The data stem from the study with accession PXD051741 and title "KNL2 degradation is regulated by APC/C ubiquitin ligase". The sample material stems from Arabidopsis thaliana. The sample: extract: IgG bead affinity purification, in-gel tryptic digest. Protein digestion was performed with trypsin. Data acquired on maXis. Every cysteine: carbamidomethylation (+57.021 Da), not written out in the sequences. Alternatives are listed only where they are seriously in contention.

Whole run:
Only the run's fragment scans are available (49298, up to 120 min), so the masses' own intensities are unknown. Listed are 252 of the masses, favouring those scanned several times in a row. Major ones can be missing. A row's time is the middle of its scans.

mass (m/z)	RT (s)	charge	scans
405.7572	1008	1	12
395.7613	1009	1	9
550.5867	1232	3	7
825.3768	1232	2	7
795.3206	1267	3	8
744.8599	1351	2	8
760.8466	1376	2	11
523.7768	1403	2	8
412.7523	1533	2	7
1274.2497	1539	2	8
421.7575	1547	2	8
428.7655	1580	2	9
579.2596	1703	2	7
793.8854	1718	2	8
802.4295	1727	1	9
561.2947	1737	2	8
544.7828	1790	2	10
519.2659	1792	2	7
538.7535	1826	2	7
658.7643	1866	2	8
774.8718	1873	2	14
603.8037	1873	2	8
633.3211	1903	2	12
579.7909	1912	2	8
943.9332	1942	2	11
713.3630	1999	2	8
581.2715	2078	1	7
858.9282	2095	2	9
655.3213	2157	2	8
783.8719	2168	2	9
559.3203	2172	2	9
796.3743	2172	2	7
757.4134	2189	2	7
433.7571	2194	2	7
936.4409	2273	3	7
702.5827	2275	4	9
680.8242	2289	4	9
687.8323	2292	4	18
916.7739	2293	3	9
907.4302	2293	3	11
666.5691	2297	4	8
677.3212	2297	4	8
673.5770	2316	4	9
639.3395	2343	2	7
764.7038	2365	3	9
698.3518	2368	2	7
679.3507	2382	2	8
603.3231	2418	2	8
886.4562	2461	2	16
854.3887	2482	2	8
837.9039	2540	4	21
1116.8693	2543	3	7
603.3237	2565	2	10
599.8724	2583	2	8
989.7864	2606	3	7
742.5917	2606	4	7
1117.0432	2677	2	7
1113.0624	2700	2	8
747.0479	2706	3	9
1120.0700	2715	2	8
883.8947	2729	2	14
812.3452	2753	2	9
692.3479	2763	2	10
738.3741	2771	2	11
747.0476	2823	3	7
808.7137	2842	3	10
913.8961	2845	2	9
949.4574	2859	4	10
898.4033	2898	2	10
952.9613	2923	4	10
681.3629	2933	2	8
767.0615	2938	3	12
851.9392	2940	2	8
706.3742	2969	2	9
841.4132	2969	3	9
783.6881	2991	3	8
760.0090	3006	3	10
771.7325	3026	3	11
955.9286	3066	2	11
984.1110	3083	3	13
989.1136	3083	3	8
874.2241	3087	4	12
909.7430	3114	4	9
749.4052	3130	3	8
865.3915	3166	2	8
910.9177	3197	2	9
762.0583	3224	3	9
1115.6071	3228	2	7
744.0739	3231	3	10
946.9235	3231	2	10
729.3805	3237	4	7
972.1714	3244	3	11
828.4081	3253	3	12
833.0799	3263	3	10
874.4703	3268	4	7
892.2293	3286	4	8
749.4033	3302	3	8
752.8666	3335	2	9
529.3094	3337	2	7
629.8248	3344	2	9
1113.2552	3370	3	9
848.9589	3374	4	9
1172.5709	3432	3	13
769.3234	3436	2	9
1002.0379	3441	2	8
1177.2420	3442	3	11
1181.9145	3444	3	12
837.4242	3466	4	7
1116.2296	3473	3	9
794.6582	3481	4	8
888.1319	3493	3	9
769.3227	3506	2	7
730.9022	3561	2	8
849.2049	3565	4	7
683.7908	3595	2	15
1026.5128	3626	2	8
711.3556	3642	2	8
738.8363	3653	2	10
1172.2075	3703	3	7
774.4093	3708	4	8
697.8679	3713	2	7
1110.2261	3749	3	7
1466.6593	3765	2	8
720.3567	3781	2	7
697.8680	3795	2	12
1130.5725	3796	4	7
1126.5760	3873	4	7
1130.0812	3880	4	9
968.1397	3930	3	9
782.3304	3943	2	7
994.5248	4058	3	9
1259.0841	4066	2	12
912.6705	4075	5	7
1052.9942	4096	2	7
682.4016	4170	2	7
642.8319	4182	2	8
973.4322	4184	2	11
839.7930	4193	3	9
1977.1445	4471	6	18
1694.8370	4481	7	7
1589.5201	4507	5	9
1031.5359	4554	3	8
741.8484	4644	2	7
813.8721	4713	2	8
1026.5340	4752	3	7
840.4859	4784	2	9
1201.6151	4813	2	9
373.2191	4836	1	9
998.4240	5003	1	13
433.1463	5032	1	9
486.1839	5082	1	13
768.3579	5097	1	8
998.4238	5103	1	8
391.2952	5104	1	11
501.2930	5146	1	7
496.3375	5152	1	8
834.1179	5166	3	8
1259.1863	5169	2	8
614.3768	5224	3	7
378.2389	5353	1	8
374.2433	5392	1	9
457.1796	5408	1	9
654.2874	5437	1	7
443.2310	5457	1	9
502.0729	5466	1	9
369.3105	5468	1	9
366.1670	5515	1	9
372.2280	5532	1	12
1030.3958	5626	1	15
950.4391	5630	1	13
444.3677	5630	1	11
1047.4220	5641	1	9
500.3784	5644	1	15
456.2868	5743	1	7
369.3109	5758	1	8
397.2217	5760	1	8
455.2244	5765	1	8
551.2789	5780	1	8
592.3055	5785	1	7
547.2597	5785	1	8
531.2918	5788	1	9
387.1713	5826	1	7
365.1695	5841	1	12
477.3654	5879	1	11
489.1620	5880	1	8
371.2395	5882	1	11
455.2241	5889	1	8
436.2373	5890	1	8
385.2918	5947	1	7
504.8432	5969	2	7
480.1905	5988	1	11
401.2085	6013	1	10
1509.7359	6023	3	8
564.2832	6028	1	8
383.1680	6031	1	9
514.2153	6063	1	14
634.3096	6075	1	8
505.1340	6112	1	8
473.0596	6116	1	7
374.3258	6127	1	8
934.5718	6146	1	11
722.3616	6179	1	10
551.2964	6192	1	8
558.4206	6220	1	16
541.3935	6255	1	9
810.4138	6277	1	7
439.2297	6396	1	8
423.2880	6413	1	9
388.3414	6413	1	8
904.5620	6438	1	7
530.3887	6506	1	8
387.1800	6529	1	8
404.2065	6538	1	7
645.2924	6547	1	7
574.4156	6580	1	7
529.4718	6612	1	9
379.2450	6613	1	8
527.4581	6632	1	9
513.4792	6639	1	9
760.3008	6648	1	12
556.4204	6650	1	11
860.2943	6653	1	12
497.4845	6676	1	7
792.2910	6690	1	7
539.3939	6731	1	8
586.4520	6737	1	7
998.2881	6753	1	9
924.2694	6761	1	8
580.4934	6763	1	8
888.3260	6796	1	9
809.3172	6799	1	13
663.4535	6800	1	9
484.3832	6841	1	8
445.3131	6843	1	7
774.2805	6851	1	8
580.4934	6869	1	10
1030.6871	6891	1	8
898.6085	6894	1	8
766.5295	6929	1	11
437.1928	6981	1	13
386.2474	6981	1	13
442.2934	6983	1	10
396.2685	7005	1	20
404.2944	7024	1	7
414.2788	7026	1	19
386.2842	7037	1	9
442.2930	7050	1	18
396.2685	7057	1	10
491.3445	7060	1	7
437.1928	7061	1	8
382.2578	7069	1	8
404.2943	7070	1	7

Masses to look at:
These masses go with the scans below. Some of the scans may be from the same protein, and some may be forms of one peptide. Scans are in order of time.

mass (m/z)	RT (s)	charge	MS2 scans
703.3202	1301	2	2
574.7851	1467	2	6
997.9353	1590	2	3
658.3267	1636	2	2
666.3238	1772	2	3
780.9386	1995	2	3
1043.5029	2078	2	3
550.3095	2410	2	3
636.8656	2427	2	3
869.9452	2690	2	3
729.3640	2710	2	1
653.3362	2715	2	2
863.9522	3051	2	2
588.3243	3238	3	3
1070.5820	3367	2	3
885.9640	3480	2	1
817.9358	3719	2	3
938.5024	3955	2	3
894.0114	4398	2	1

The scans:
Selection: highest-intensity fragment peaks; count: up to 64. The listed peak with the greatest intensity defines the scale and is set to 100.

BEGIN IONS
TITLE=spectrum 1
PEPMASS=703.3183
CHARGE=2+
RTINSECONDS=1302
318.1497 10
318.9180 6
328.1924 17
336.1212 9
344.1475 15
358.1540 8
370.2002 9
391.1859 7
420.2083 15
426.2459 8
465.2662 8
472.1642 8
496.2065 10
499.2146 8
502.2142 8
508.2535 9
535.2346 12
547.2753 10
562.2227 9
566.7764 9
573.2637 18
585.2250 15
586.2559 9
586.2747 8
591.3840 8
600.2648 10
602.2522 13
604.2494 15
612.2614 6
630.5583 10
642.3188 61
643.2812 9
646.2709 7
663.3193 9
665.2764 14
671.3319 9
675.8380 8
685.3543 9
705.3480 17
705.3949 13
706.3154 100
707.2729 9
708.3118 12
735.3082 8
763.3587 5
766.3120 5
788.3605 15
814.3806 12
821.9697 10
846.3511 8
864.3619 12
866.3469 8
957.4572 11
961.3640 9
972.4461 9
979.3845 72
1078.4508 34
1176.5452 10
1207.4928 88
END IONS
Best hit: VVEVDEAEDEGSK
ID confidence: secure
Other contenders: none in contention
Protein: Uncharacterized protein (At2g22795, F4IKG5)
What each peak is: y4 (420.2083), y5 +D (535.2346), y7 +AE (735.3082), y8 +E (864.3619), y9 +D (979.3845), y10 +V (1078.4508), y11 +E (1207.4928), y11++ (604.2494), y6-H2O (646.2709), y8-H2O (846.3511), y9-H2O (961.3640), internal-EVD (344.1475)

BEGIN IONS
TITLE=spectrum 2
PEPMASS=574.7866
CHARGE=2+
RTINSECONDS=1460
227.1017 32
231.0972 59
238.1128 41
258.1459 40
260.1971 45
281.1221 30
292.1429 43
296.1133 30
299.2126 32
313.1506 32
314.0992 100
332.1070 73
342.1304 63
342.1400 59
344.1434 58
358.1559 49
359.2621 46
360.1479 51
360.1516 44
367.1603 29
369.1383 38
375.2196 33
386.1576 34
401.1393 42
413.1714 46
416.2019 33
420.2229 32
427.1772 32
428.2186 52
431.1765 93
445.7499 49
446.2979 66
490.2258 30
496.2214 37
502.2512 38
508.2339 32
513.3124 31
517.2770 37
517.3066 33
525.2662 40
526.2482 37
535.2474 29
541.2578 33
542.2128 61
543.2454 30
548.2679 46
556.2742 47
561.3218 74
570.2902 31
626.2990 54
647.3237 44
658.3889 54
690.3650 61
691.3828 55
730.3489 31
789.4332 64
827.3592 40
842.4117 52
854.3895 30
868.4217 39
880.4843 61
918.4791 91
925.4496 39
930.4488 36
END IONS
Best hit: TEEVEDSVIK
ID confidence: secure
Other contenders: none in contention
Protein: Uncharacterized protein (At2g22795, F4IKG5)
What each peak is: y2 +IK (260.1971), y3 +V (359.2621), y4 +S (446.2979), y5 +D (561.3218), y6 +E (690.3650), y7 +V (789.4332), y8 +E (918.4791), b2 +TE (231.0972), b3-H2O (342.1304)

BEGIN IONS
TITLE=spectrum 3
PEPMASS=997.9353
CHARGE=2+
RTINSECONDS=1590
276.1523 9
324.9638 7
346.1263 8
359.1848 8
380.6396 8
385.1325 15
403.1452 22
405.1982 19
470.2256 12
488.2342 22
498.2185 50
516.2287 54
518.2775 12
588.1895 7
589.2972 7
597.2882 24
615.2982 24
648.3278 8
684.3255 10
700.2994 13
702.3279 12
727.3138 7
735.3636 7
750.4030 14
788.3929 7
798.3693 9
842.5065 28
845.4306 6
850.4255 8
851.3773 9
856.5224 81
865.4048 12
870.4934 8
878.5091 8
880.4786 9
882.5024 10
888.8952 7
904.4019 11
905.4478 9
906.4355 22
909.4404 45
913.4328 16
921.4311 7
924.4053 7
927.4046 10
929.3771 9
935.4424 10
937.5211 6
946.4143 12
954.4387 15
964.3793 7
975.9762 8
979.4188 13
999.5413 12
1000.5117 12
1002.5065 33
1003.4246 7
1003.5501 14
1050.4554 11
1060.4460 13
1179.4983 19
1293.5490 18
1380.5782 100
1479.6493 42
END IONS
Best hit: ESEGIVSNEDSNSEIEEK
ID confidence: secure
Other contenders: none in contention
Protein: Uncharacterized protein (At2g22795, F4IKG5)
What each peak is: y2 +EK (276.1523), y3 +E (405.1982), y4 +I (518.2775), y8 (935.4424), y9 +D (1050.4554), y10 +E (1179.4983), y11 +N (1293.5490), y12 +S (1380.5782), y13 +V (1479.6493), b3 +ESE (346.1263), b4 +G (403.1452), b5 +I (516.2287), b6 +V (615.2982), b7 +S (702.3279), b10 +NED (1060.4460), y17-H2O++ (924.4053), b4-H2O (385.1325), b5-H2O (498.2185), b6-H2O (597.2882), b7-H2O (684.3255), b8-H2O (798.3693), b9-H2O (927.4046), a5 (488.2342)

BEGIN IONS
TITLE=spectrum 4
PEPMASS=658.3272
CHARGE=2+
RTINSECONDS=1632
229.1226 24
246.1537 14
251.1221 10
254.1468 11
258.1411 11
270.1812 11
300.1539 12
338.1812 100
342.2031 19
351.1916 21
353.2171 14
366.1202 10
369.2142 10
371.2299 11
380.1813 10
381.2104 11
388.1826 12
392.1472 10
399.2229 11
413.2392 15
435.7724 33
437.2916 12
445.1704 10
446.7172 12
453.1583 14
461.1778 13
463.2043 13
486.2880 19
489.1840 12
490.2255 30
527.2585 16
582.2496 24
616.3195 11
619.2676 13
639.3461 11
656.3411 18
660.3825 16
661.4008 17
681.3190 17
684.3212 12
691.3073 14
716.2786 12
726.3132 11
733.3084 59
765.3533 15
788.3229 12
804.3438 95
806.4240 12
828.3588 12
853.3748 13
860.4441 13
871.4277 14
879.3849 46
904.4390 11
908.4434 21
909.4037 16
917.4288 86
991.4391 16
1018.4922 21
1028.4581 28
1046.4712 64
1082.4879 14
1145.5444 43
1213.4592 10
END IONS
Best hit: AVVELANEEDAR
ID confidence: secure
Other contenders: none in contention
Protein: Protein STABILIZED1 (STA1, Q9ZT71)
What each peak is: y2 +AR (246.1537), y4 +ED (490.2255), y5 +E (619.2676), y6 +N (733.3084), y7 +A (804.3438), y8 +L (917.4288), y9 +E (1046.4712), y10 +V (1145.5444), b3 +AVV (270.1812), b4 +E (399.2229), y6-NH3 (716.2786), y9-H2O (1028.4581), b4-H2O (381.2104), a4 (371.2299), internal-VEL (342.2031), internal-VELA (413.2392)

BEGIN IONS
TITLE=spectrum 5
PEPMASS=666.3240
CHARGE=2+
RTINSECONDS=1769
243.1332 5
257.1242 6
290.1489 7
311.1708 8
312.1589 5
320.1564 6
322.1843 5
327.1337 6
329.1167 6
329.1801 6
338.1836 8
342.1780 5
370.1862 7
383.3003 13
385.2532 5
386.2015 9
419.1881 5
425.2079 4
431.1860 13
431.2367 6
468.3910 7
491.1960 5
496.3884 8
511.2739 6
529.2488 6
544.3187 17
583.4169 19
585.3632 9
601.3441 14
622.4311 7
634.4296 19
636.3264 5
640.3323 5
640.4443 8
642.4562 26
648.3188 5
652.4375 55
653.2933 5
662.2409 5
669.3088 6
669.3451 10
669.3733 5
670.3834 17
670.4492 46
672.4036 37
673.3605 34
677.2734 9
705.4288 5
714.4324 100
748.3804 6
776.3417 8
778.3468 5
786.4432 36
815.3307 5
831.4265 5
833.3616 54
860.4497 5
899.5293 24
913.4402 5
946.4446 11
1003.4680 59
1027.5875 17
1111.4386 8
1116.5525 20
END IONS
Best hit: NTIGIGVEEEDR
ID confidence: secure
Other contenders: none in contention
Protein: Protein STABILIZED1 (STA1, Q9ZT71)
What each peak is: y2 +DR (290.1489), y3 +E (419.1881), y5 +EE (677.2734), y6 +V (776.3417), y7 +G (833.3616), y8 +I (946.4446), y9 +G (1003.4680), y10 +I (1116.5525), b3 +NTI (329.1801), b4 +G (386.2015), b3-H2O (311.1708), b3-NH3 (312.1589)

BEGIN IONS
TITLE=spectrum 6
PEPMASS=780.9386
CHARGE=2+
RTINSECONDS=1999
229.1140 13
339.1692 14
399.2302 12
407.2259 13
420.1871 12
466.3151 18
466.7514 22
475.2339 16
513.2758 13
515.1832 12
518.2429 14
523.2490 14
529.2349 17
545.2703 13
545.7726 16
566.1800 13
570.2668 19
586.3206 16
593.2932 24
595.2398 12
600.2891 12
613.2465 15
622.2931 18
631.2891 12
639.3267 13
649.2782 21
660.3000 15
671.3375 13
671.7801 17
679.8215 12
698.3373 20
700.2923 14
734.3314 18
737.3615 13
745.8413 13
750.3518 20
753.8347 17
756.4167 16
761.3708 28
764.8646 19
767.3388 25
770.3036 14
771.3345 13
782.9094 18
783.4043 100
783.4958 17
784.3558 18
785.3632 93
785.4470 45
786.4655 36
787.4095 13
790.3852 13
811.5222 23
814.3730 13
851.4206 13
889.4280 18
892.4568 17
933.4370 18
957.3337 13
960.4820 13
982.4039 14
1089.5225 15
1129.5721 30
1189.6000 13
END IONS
Best hit: AVENAHQPIEVILK
ID confidence: probable
Other contenders: none in contention
Protein: Protein STABILIZED1 (STA1, Q9ZT71)
What each peak is: y7 (811.5222), b6 (622.2931), b7 +Q (750.3518), b9 +PI (960.4820), b10 +E (1089.5225), b10++ (545.2703), b10++ iso1 (545.7726)

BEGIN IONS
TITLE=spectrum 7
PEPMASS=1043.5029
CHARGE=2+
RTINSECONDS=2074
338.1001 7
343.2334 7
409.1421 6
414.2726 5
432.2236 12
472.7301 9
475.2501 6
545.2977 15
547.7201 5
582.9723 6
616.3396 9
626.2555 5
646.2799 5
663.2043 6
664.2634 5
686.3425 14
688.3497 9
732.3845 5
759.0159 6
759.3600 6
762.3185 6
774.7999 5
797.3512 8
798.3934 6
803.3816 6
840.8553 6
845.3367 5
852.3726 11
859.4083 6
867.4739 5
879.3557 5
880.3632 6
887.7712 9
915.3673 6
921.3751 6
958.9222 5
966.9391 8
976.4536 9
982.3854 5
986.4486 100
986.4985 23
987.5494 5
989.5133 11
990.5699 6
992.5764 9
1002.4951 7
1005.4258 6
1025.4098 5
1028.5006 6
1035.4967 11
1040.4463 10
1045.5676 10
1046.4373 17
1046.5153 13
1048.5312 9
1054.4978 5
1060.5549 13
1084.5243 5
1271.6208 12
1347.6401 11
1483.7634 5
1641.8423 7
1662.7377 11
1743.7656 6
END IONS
Best hit: QDNSSALVLNDANNESAPVK
ID confidence: probable
Other contenders: none in contention
Protein: AT-rich interactive domain-containing protein 3 (ARID3, Q940Y3)
What each peak is: y3 +PVK (343.2334), y4 +A (414.2726), y12 (1271.6208), y14 +LV (1483.7634), y16 +SA (1641.8423), b17 (1743.7656)

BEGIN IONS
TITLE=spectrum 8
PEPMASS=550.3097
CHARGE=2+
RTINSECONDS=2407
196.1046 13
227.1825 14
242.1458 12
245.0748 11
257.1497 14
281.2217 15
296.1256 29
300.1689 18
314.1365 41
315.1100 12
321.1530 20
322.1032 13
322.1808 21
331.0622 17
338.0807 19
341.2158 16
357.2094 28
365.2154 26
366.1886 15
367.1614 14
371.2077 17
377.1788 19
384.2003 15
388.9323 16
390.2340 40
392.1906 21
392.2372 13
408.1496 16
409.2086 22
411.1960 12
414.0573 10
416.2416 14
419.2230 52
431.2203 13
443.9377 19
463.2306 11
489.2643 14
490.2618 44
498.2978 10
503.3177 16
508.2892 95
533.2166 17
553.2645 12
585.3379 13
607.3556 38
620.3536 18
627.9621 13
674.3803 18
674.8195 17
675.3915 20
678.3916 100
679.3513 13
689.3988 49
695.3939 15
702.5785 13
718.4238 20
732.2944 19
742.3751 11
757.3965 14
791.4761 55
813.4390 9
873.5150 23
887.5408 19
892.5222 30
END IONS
Best hit: EPAIWITAAK
ID confidence: probable
Other contenders: none in contention
Protein: Protein STABILIZED1 (STA1, Q9ZT71)
What each peak is: y4 (390.2340), y5 +I (503.3177), y6 +W (689.3988), y8 +AI (873.5150)

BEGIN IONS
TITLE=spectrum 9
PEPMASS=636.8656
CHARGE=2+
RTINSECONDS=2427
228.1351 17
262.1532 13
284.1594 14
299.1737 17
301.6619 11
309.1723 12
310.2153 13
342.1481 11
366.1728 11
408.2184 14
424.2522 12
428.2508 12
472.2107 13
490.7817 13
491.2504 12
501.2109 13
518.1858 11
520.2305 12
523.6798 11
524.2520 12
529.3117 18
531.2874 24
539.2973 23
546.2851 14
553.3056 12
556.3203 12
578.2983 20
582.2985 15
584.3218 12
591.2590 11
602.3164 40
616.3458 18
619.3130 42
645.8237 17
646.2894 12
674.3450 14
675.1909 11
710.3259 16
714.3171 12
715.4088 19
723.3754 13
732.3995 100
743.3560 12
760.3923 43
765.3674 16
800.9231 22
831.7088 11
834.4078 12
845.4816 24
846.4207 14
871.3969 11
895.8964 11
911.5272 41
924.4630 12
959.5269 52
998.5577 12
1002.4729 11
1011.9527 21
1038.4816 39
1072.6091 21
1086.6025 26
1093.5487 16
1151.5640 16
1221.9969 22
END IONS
Best hit: TVLNILQTNTR
ID confidence: secure
Other contenders: none in contention
Protein: Protein EXPORTIN 1B (XPO1B, F4IZR5)
What each peak is: y4 (491.2504), y5 +Q (619.3130), y6 +L (732.3995), y7 +I (845.4816), y8 +N (959.5269), y9 +L (1072.6091), b4 (428.2508)
Likely also present: ALSSPVLAAVGER, 2+, precursor 635.36. Ions: y5 (531.2874), y7 (715.4088), y9 (911.5272), y10 (998.5577)

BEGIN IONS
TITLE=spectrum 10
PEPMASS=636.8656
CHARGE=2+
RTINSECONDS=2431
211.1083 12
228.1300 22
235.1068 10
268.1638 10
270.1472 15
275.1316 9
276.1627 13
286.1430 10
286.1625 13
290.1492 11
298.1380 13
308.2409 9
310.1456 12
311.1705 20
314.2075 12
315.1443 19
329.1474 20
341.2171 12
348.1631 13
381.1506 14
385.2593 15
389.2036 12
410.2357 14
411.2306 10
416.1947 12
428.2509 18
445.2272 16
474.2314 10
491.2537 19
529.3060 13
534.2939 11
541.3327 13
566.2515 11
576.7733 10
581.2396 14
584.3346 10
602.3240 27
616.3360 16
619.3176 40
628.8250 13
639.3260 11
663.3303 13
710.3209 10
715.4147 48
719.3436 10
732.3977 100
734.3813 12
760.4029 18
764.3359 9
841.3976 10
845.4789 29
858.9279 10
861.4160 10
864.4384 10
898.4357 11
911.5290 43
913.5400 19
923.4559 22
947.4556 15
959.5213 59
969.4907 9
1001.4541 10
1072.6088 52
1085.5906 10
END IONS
The same precursor as scan 9 and at about the same time. Recurring here: that scan's b4, y4, y5, y6, y7, y8 and y9.
Best hit: TVLNILQTNTR
ID confidence: secure
Other contenders: none in contention
Protein: Protein EXPORTIN 1B (XPO1B, F4IZR5)
What each peak is: y2 +TR (276.1627), y4 +TN (491.2537), y5 +Q (619.3176), y6 +L (732.3977), y7 +I (845.4789), y8 +N (959.5213), y9 +L (1072.6088), b3 +TVL (314.2075), b4 +N (428.2509), b5 +I (541.3327), y4-NH3 (474.2314), b4-H2O (410.2357), b4-NH3 (411.2306), internal-LNI (341.2171)

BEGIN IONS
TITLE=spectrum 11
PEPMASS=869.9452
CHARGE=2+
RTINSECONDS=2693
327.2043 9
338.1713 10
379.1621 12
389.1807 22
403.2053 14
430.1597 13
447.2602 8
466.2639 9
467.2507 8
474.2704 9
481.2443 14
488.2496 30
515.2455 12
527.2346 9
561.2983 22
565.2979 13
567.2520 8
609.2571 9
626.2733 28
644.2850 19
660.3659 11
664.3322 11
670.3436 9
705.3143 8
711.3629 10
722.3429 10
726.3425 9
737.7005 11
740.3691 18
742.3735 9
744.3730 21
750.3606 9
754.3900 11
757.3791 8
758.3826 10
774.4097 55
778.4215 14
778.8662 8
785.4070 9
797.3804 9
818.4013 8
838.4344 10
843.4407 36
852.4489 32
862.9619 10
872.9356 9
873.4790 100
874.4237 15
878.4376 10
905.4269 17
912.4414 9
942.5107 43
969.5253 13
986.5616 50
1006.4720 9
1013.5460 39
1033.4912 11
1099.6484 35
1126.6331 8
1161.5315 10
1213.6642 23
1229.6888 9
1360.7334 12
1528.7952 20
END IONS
Best hit: YSQFSLAVVNQVNNR
ID confidence: secure
Other contenders: none in contention
Protein: Ubiquitin C-terminal hydrolase 13 (UBP13, Q84WU2)
What each peak is: y3 +NNR (403.2053), y6 +NQV (744.3730), y7 +V (843.4407), y8 +V (942.5107), y9 +A (1013.5460), y10 +L (1126.6331), y11 +S (1213.6642), y12 +F (1360.7334), b3 +YSQ (379.1621), b6 +FSL (726.3425), b7 +A (797.3804), b8-H2O (878.4376)

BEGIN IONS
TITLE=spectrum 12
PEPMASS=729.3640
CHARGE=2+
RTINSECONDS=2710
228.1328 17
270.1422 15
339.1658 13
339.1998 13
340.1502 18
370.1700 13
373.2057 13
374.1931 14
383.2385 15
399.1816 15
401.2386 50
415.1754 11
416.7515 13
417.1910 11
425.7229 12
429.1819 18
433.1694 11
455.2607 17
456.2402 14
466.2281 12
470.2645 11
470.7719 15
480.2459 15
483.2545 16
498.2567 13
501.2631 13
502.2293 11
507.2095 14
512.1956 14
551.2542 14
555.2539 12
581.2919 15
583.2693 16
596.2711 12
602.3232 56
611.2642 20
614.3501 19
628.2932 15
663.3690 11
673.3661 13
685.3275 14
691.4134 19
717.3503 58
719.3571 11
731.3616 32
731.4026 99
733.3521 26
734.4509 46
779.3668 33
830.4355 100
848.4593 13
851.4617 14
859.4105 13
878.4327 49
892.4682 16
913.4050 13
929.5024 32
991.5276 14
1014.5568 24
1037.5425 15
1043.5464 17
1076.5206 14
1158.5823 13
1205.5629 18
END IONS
Best hit: GLEDNVLDGDALAR
ID confidence: probable
Other contenders: none in contention
Protein: DNA mismatch repair protein MSH6 (MSH6, O04716)
What each peak is: y6 (602.3232), y7 +D (717.3503), y8 +L (830.4355), y9 +V (929.5024), y10 +N (1043.5464), y11 +D (1158.5823), b6 (628.2932), b5-NH3 (512.1956), b6-NH3 (611.2642)

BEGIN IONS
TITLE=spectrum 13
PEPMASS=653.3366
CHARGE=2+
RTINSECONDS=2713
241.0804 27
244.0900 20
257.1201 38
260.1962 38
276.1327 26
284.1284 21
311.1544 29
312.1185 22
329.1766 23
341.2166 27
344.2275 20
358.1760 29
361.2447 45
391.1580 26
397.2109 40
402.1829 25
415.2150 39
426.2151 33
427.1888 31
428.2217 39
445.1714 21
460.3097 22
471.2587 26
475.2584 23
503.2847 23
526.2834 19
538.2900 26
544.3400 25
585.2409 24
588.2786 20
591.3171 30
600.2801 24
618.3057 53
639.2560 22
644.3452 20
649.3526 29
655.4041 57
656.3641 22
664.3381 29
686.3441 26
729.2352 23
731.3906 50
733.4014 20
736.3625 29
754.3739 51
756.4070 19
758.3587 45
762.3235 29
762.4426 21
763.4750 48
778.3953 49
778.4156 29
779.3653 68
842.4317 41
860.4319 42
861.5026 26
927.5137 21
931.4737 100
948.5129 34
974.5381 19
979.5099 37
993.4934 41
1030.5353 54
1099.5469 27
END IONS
Best hit: QFVAELENDLK
ID confidence: secure
Other contenders: none in contention
Protein: Protein CROWDED NUCLEI 3 (CRWN3, Q9CA42)
What each peak is: y2 +LK (260.1962), y5 +END (618.3057), y6 +L (731.3906), y7 +E (860.4319), y8 +A (931.4737), y9 +V (1030.5353), b2 +QF (276.1327), y4-H2O (471.2587), b3-NH3 (358.1760)

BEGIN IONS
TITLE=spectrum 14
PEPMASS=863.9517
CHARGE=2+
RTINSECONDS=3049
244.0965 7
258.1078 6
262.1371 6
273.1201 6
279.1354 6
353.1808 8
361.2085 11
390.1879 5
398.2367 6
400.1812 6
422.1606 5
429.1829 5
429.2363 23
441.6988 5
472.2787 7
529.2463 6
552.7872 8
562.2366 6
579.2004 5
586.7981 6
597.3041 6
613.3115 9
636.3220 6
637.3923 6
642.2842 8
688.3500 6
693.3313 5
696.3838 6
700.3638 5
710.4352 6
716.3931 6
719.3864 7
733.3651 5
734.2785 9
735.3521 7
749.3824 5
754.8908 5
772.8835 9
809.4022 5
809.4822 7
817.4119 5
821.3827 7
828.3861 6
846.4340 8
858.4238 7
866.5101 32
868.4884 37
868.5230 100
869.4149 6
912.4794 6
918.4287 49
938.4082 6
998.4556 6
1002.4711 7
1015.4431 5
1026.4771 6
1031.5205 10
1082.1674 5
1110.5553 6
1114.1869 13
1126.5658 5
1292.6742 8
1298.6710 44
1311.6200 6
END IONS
Best hit: VIDTPGLLPSWSDQAK
ID confidence: probable
Other contenders: none in contention
Protein: Translocase of chloroplast 132, chloroplastic (TOC132, Q9SLF3)
What each peak is: y7 (821.3827), y8 +P (918.4287), y9 +L (1031.5205), y12 +PGL (1298.6710), y13++ +T (700.3638), b4 (429.2363), b7 +PGL (696.3838), b8 +L (809.4822)

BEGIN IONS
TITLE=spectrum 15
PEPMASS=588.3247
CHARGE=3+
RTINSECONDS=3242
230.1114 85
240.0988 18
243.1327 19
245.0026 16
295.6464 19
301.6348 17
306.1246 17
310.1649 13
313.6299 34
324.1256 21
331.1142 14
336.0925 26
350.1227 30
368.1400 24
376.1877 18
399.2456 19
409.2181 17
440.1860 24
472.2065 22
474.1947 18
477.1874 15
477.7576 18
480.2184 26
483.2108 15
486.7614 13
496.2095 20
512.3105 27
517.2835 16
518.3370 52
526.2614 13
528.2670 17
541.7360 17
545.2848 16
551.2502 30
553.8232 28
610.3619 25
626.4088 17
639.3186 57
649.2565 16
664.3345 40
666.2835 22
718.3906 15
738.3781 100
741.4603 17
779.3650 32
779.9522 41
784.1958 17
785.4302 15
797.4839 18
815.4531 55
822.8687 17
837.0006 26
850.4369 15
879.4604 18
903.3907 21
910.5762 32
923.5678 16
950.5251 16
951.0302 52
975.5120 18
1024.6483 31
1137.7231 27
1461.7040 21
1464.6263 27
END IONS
Best hit: KFESFVPIPDTLLEK
ID confidence: probable
Other contenders: none in contention
Protein: Protein STABILIZED1 (STA1, Q9ZT71)
What each peak is: y6 (718.3906), y7 +P (815.4531), b5 (639.3186), b6 +V (738.3781), y10-H2O++ (553.8232), b7-H2O++ (409.2181)

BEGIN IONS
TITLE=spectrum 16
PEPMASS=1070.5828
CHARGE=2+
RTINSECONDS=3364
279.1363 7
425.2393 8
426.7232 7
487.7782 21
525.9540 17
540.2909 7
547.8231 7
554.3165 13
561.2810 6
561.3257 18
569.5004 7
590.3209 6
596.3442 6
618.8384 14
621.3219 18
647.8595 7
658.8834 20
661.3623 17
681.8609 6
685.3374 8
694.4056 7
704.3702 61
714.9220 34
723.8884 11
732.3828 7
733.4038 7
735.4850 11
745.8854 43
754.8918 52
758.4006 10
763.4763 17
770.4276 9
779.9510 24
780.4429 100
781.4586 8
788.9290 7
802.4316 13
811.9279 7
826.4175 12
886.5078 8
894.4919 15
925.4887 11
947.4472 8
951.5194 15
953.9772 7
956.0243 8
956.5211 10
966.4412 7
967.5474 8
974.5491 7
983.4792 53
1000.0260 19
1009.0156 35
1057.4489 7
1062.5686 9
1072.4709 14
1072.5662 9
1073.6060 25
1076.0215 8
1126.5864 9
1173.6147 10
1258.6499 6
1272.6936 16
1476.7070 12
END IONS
Best hit: IDPVLSSGVVADGLGVQSSLAR
ID confidence: probable
Other contenders: none in contention
Protein: SMG7 (AXX17_At5g19290, A0A178UN31)
What each peak is: y6 (661.3623), y12 (1173.6147), y13 +V (1272.6936), y16++ +SGV (758.4006), y20++ (956.5211), b4 (425.2393), b10 (967.5474)

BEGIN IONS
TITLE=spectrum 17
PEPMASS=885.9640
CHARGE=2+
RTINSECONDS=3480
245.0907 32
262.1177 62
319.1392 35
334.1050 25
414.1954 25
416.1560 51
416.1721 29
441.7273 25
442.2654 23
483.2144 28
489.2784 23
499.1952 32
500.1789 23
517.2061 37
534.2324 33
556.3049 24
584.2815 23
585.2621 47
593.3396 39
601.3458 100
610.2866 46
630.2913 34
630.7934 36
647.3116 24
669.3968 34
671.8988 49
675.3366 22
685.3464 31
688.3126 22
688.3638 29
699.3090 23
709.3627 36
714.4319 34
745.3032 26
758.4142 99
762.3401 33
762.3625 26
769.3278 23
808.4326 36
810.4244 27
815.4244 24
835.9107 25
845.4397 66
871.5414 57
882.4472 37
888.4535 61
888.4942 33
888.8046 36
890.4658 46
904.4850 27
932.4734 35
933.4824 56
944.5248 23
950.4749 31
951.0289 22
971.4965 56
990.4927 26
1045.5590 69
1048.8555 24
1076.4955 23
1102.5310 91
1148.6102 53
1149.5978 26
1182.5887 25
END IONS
Best hit: AVIASNIMYVVGQYSR
ID confidence: probable
Other contenders: none in contention
Protein: Protein EXPORTIN 1B (XPO1B, F4IZR5)
What each peak is: y5 (610.2866), y6 +V (709.3627), y7 +V (808.4326), y8 +Y (971.4965), y9 +M (1102.5310), b5 (442.2654), b6 +N (556.3049), b7 +I (669.3968)

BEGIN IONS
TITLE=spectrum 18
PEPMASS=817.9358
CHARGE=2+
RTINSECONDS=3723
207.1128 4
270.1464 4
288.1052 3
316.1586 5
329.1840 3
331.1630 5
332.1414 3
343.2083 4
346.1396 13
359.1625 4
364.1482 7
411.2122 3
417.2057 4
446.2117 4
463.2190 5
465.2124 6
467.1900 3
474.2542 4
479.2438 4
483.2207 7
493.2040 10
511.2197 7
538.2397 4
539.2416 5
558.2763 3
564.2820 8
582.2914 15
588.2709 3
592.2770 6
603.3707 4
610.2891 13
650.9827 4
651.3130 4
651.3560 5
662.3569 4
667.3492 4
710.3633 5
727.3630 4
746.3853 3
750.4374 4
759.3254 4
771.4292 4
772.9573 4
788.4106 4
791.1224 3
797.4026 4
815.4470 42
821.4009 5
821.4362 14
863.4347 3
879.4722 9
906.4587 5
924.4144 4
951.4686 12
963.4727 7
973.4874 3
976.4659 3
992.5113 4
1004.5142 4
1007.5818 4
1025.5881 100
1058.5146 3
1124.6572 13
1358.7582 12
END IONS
Compared with scan 15, the neutral mass is about 128.10 Da lighter. Shared peaks include scan 15's y7. Moved by the same mass: scan 15's b5 to 511.2197 (b4 here), b6 to 610.2891 (b5 here).
Best hit: FESFVPIPDTLLEK
ID confidence: probable
Other contenders: none in contention
Protein: Protein STABILIZED1 (STA1, Q9ZT71)
What each peak is: y5 (603.3707), y7 +PD (815.4470), y9 +PI (1025.5881), y10 +V (1124.6572), y12 +SF (1358.7582), b3 +FES (364.1482), b4 +F (511.2197), b5 +V (610.2891), y9-H2O (1007.5818), b3-H2O (346.1396), b4-H2O (493.2040), b5-H2O (592.2770), a4 (483.2207), a5 (582.2914), internal-ESFV (463.2190)

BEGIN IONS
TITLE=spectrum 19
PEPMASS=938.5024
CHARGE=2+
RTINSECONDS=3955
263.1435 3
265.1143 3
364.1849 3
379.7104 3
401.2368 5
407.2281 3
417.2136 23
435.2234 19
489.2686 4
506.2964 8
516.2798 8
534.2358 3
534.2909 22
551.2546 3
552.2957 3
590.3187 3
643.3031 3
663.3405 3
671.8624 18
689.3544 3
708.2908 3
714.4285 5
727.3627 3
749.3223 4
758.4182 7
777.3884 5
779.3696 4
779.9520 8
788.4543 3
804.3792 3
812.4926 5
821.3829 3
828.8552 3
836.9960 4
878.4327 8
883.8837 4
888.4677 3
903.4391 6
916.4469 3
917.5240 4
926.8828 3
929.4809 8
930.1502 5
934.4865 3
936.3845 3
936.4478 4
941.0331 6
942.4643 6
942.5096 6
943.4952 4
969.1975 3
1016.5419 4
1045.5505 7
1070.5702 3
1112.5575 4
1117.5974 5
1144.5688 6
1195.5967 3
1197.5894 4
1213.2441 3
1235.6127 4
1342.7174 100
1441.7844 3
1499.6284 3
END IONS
Best hit: AVTYVPQAEVLWLMGAK
ID confidence: probable
Other contenders: none in contention
Protein: Protein STABILIZED1 (STA1, Q9ZT71)
What each peak is: y8 (917.5240), y10 +AE (1117.5974), y12 +PQ (1342.7174), y12++ (671.8624), y13 +V (1441.7844), b4 (435.2234), b5 +V (534.2909), b4-H2O (417.2136), b5-H2O (516.2798), a4 (407.2281), a5 (506.2964), internal-VTY (364.1849)

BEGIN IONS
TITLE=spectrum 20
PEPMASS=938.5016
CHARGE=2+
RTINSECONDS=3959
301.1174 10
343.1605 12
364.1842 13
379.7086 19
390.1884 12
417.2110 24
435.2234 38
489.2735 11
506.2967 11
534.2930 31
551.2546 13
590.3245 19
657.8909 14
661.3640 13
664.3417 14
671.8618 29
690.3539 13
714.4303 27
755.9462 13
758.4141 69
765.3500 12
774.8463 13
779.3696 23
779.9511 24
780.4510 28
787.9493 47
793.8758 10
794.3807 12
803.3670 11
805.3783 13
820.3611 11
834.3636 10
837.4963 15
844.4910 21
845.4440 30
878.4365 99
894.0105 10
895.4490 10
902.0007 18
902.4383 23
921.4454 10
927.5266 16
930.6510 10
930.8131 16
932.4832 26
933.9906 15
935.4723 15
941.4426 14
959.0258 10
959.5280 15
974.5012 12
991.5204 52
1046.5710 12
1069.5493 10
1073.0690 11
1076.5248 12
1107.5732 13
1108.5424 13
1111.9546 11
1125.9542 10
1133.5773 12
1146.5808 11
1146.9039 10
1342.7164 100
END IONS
Same precursor as scan 19 and at about the same time. The peaks in common include scan 19's b4, b5, y12 and y12++.
Best hit: AVTYVPQAEVLWLMGAK
ID confidence: uncertain
Other contenders: none in contention
Protein: Protein STABILIZED1 (STA1, Q9ZT71), if the peptide is right
What each peak is: y9 (1046.5710), y12 +PQA (1342.7164), y12++ (671.8618), b4 (435.2234), b5 +V (534.2930), b4-H2O (417.2110), a5 (506.2967)

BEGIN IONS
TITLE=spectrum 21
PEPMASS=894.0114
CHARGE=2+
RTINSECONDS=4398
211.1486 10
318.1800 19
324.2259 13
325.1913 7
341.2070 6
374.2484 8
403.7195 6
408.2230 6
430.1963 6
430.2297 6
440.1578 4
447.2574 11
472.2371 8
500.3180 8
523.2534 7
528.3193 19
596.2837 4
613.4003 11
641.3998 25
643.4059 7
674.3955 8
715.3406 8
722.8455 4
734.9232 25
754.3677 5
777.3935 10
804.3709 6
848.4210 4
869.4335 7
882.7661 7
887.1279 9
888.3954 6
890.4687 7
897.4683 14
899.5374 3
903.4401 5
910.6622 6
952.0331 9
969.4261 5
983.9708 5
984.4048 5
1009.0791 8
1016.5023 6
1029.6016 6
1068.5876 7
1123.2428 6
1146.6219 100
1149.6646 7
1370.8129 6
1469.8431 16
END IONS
Best hit: GFLPLLPAQTILNFSR
ID confidence: probable
Other contenders: none in contention
Protein: SMG7 (AXX17_At5g19290, A0A178UN31)
What each peak is: y10 (1146.6219), y13 +PLL (1469.8431), b3 +GFL (318.1800), b5 +PL (528.3193), b6 +L (641.3998), a5 (500.3180), a6 (613.4003), internal-LPL (324.2259)

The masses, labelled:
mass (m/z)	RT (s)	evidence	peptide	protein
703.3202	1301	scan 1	VVEVDEAEDEGSK	Uncharacterized protein (F4IKG5)
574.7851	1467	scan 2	TEEVEDSVIK	Uncharacterized protein (F4IKG5)
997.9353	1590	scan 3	ESEGIVSNEDSNSEIEEK	Uncharacterized protein (F4IKG5)
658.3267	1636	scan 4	AVVELANEEDAR	STA1
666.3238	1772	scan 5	NTIGIGVEEEDR	STA1
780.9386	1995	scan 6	AVENAHQPIEVILK	STA1
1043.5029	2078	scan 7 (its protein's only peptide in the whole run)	QDNSSALVLNDANNESAPVK	ARID3 (rests on one peptide)
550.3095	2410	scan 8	EPAIWITAAK	STA1
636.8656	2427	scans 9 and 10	TVLNILQTNTR	XPO1B
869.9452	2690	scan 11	YSQFSLAVVNQVNNR	UBP13
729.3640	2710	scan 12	GLEDNVLDGDALAR	MSH6
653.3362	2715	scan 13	QFVAELENDLK	CRWN3
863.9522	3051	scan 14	VIDTPGLLPSWSDQAK	TOC132
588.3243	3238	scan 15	KFESFVPIPDTLLEK	STA1
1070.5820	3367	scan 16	IDPVLSSGVVADGLGVQSSLAR	SMG7 (A0A178UN31)
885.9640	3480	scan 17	AVIASNIMYVVGQYSR	XPO1B
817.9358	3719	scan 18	FESFVPIPDTLLEK	STA1
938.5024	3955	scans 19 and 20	AVTYVPQAEVLWLMGAK	STA1
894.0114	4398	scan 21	GFLPLLPAQTILNFSR	SMG7 (A0A178UN31)

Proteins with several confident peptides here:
- Scans 1, 2 and 3: 3 peptides of Uncharacterized protein (At2g22795, F4IKG5). These scans cover residues 73-85, 114-131 and 336-345 of its 734 residues.
- Scans 4, 5, 6, 8, 15, 18 and 19: 7 peptides of Protein STABILIZED1 (STA1, Q9ZT71). These scans cover residues 271-285, 487-498, 541-550, 613-624, 685-701 and 1003-1016 of its 1029 residues. Scan 20 may belong here too.
- Scans 9, 10 and 17: 2 peptides of Protein EXPORTIN 1B (XPO1B, F4IZR5). These scans cover residues 542-557 and 691-701 of its 1076 residues.
- Scans 16 and 21: 2 peptides of SMG7 (AXX17_At5g19290, A0A178UN31). These scans cover residues 525-540 and 896-917 of its 1059 residues.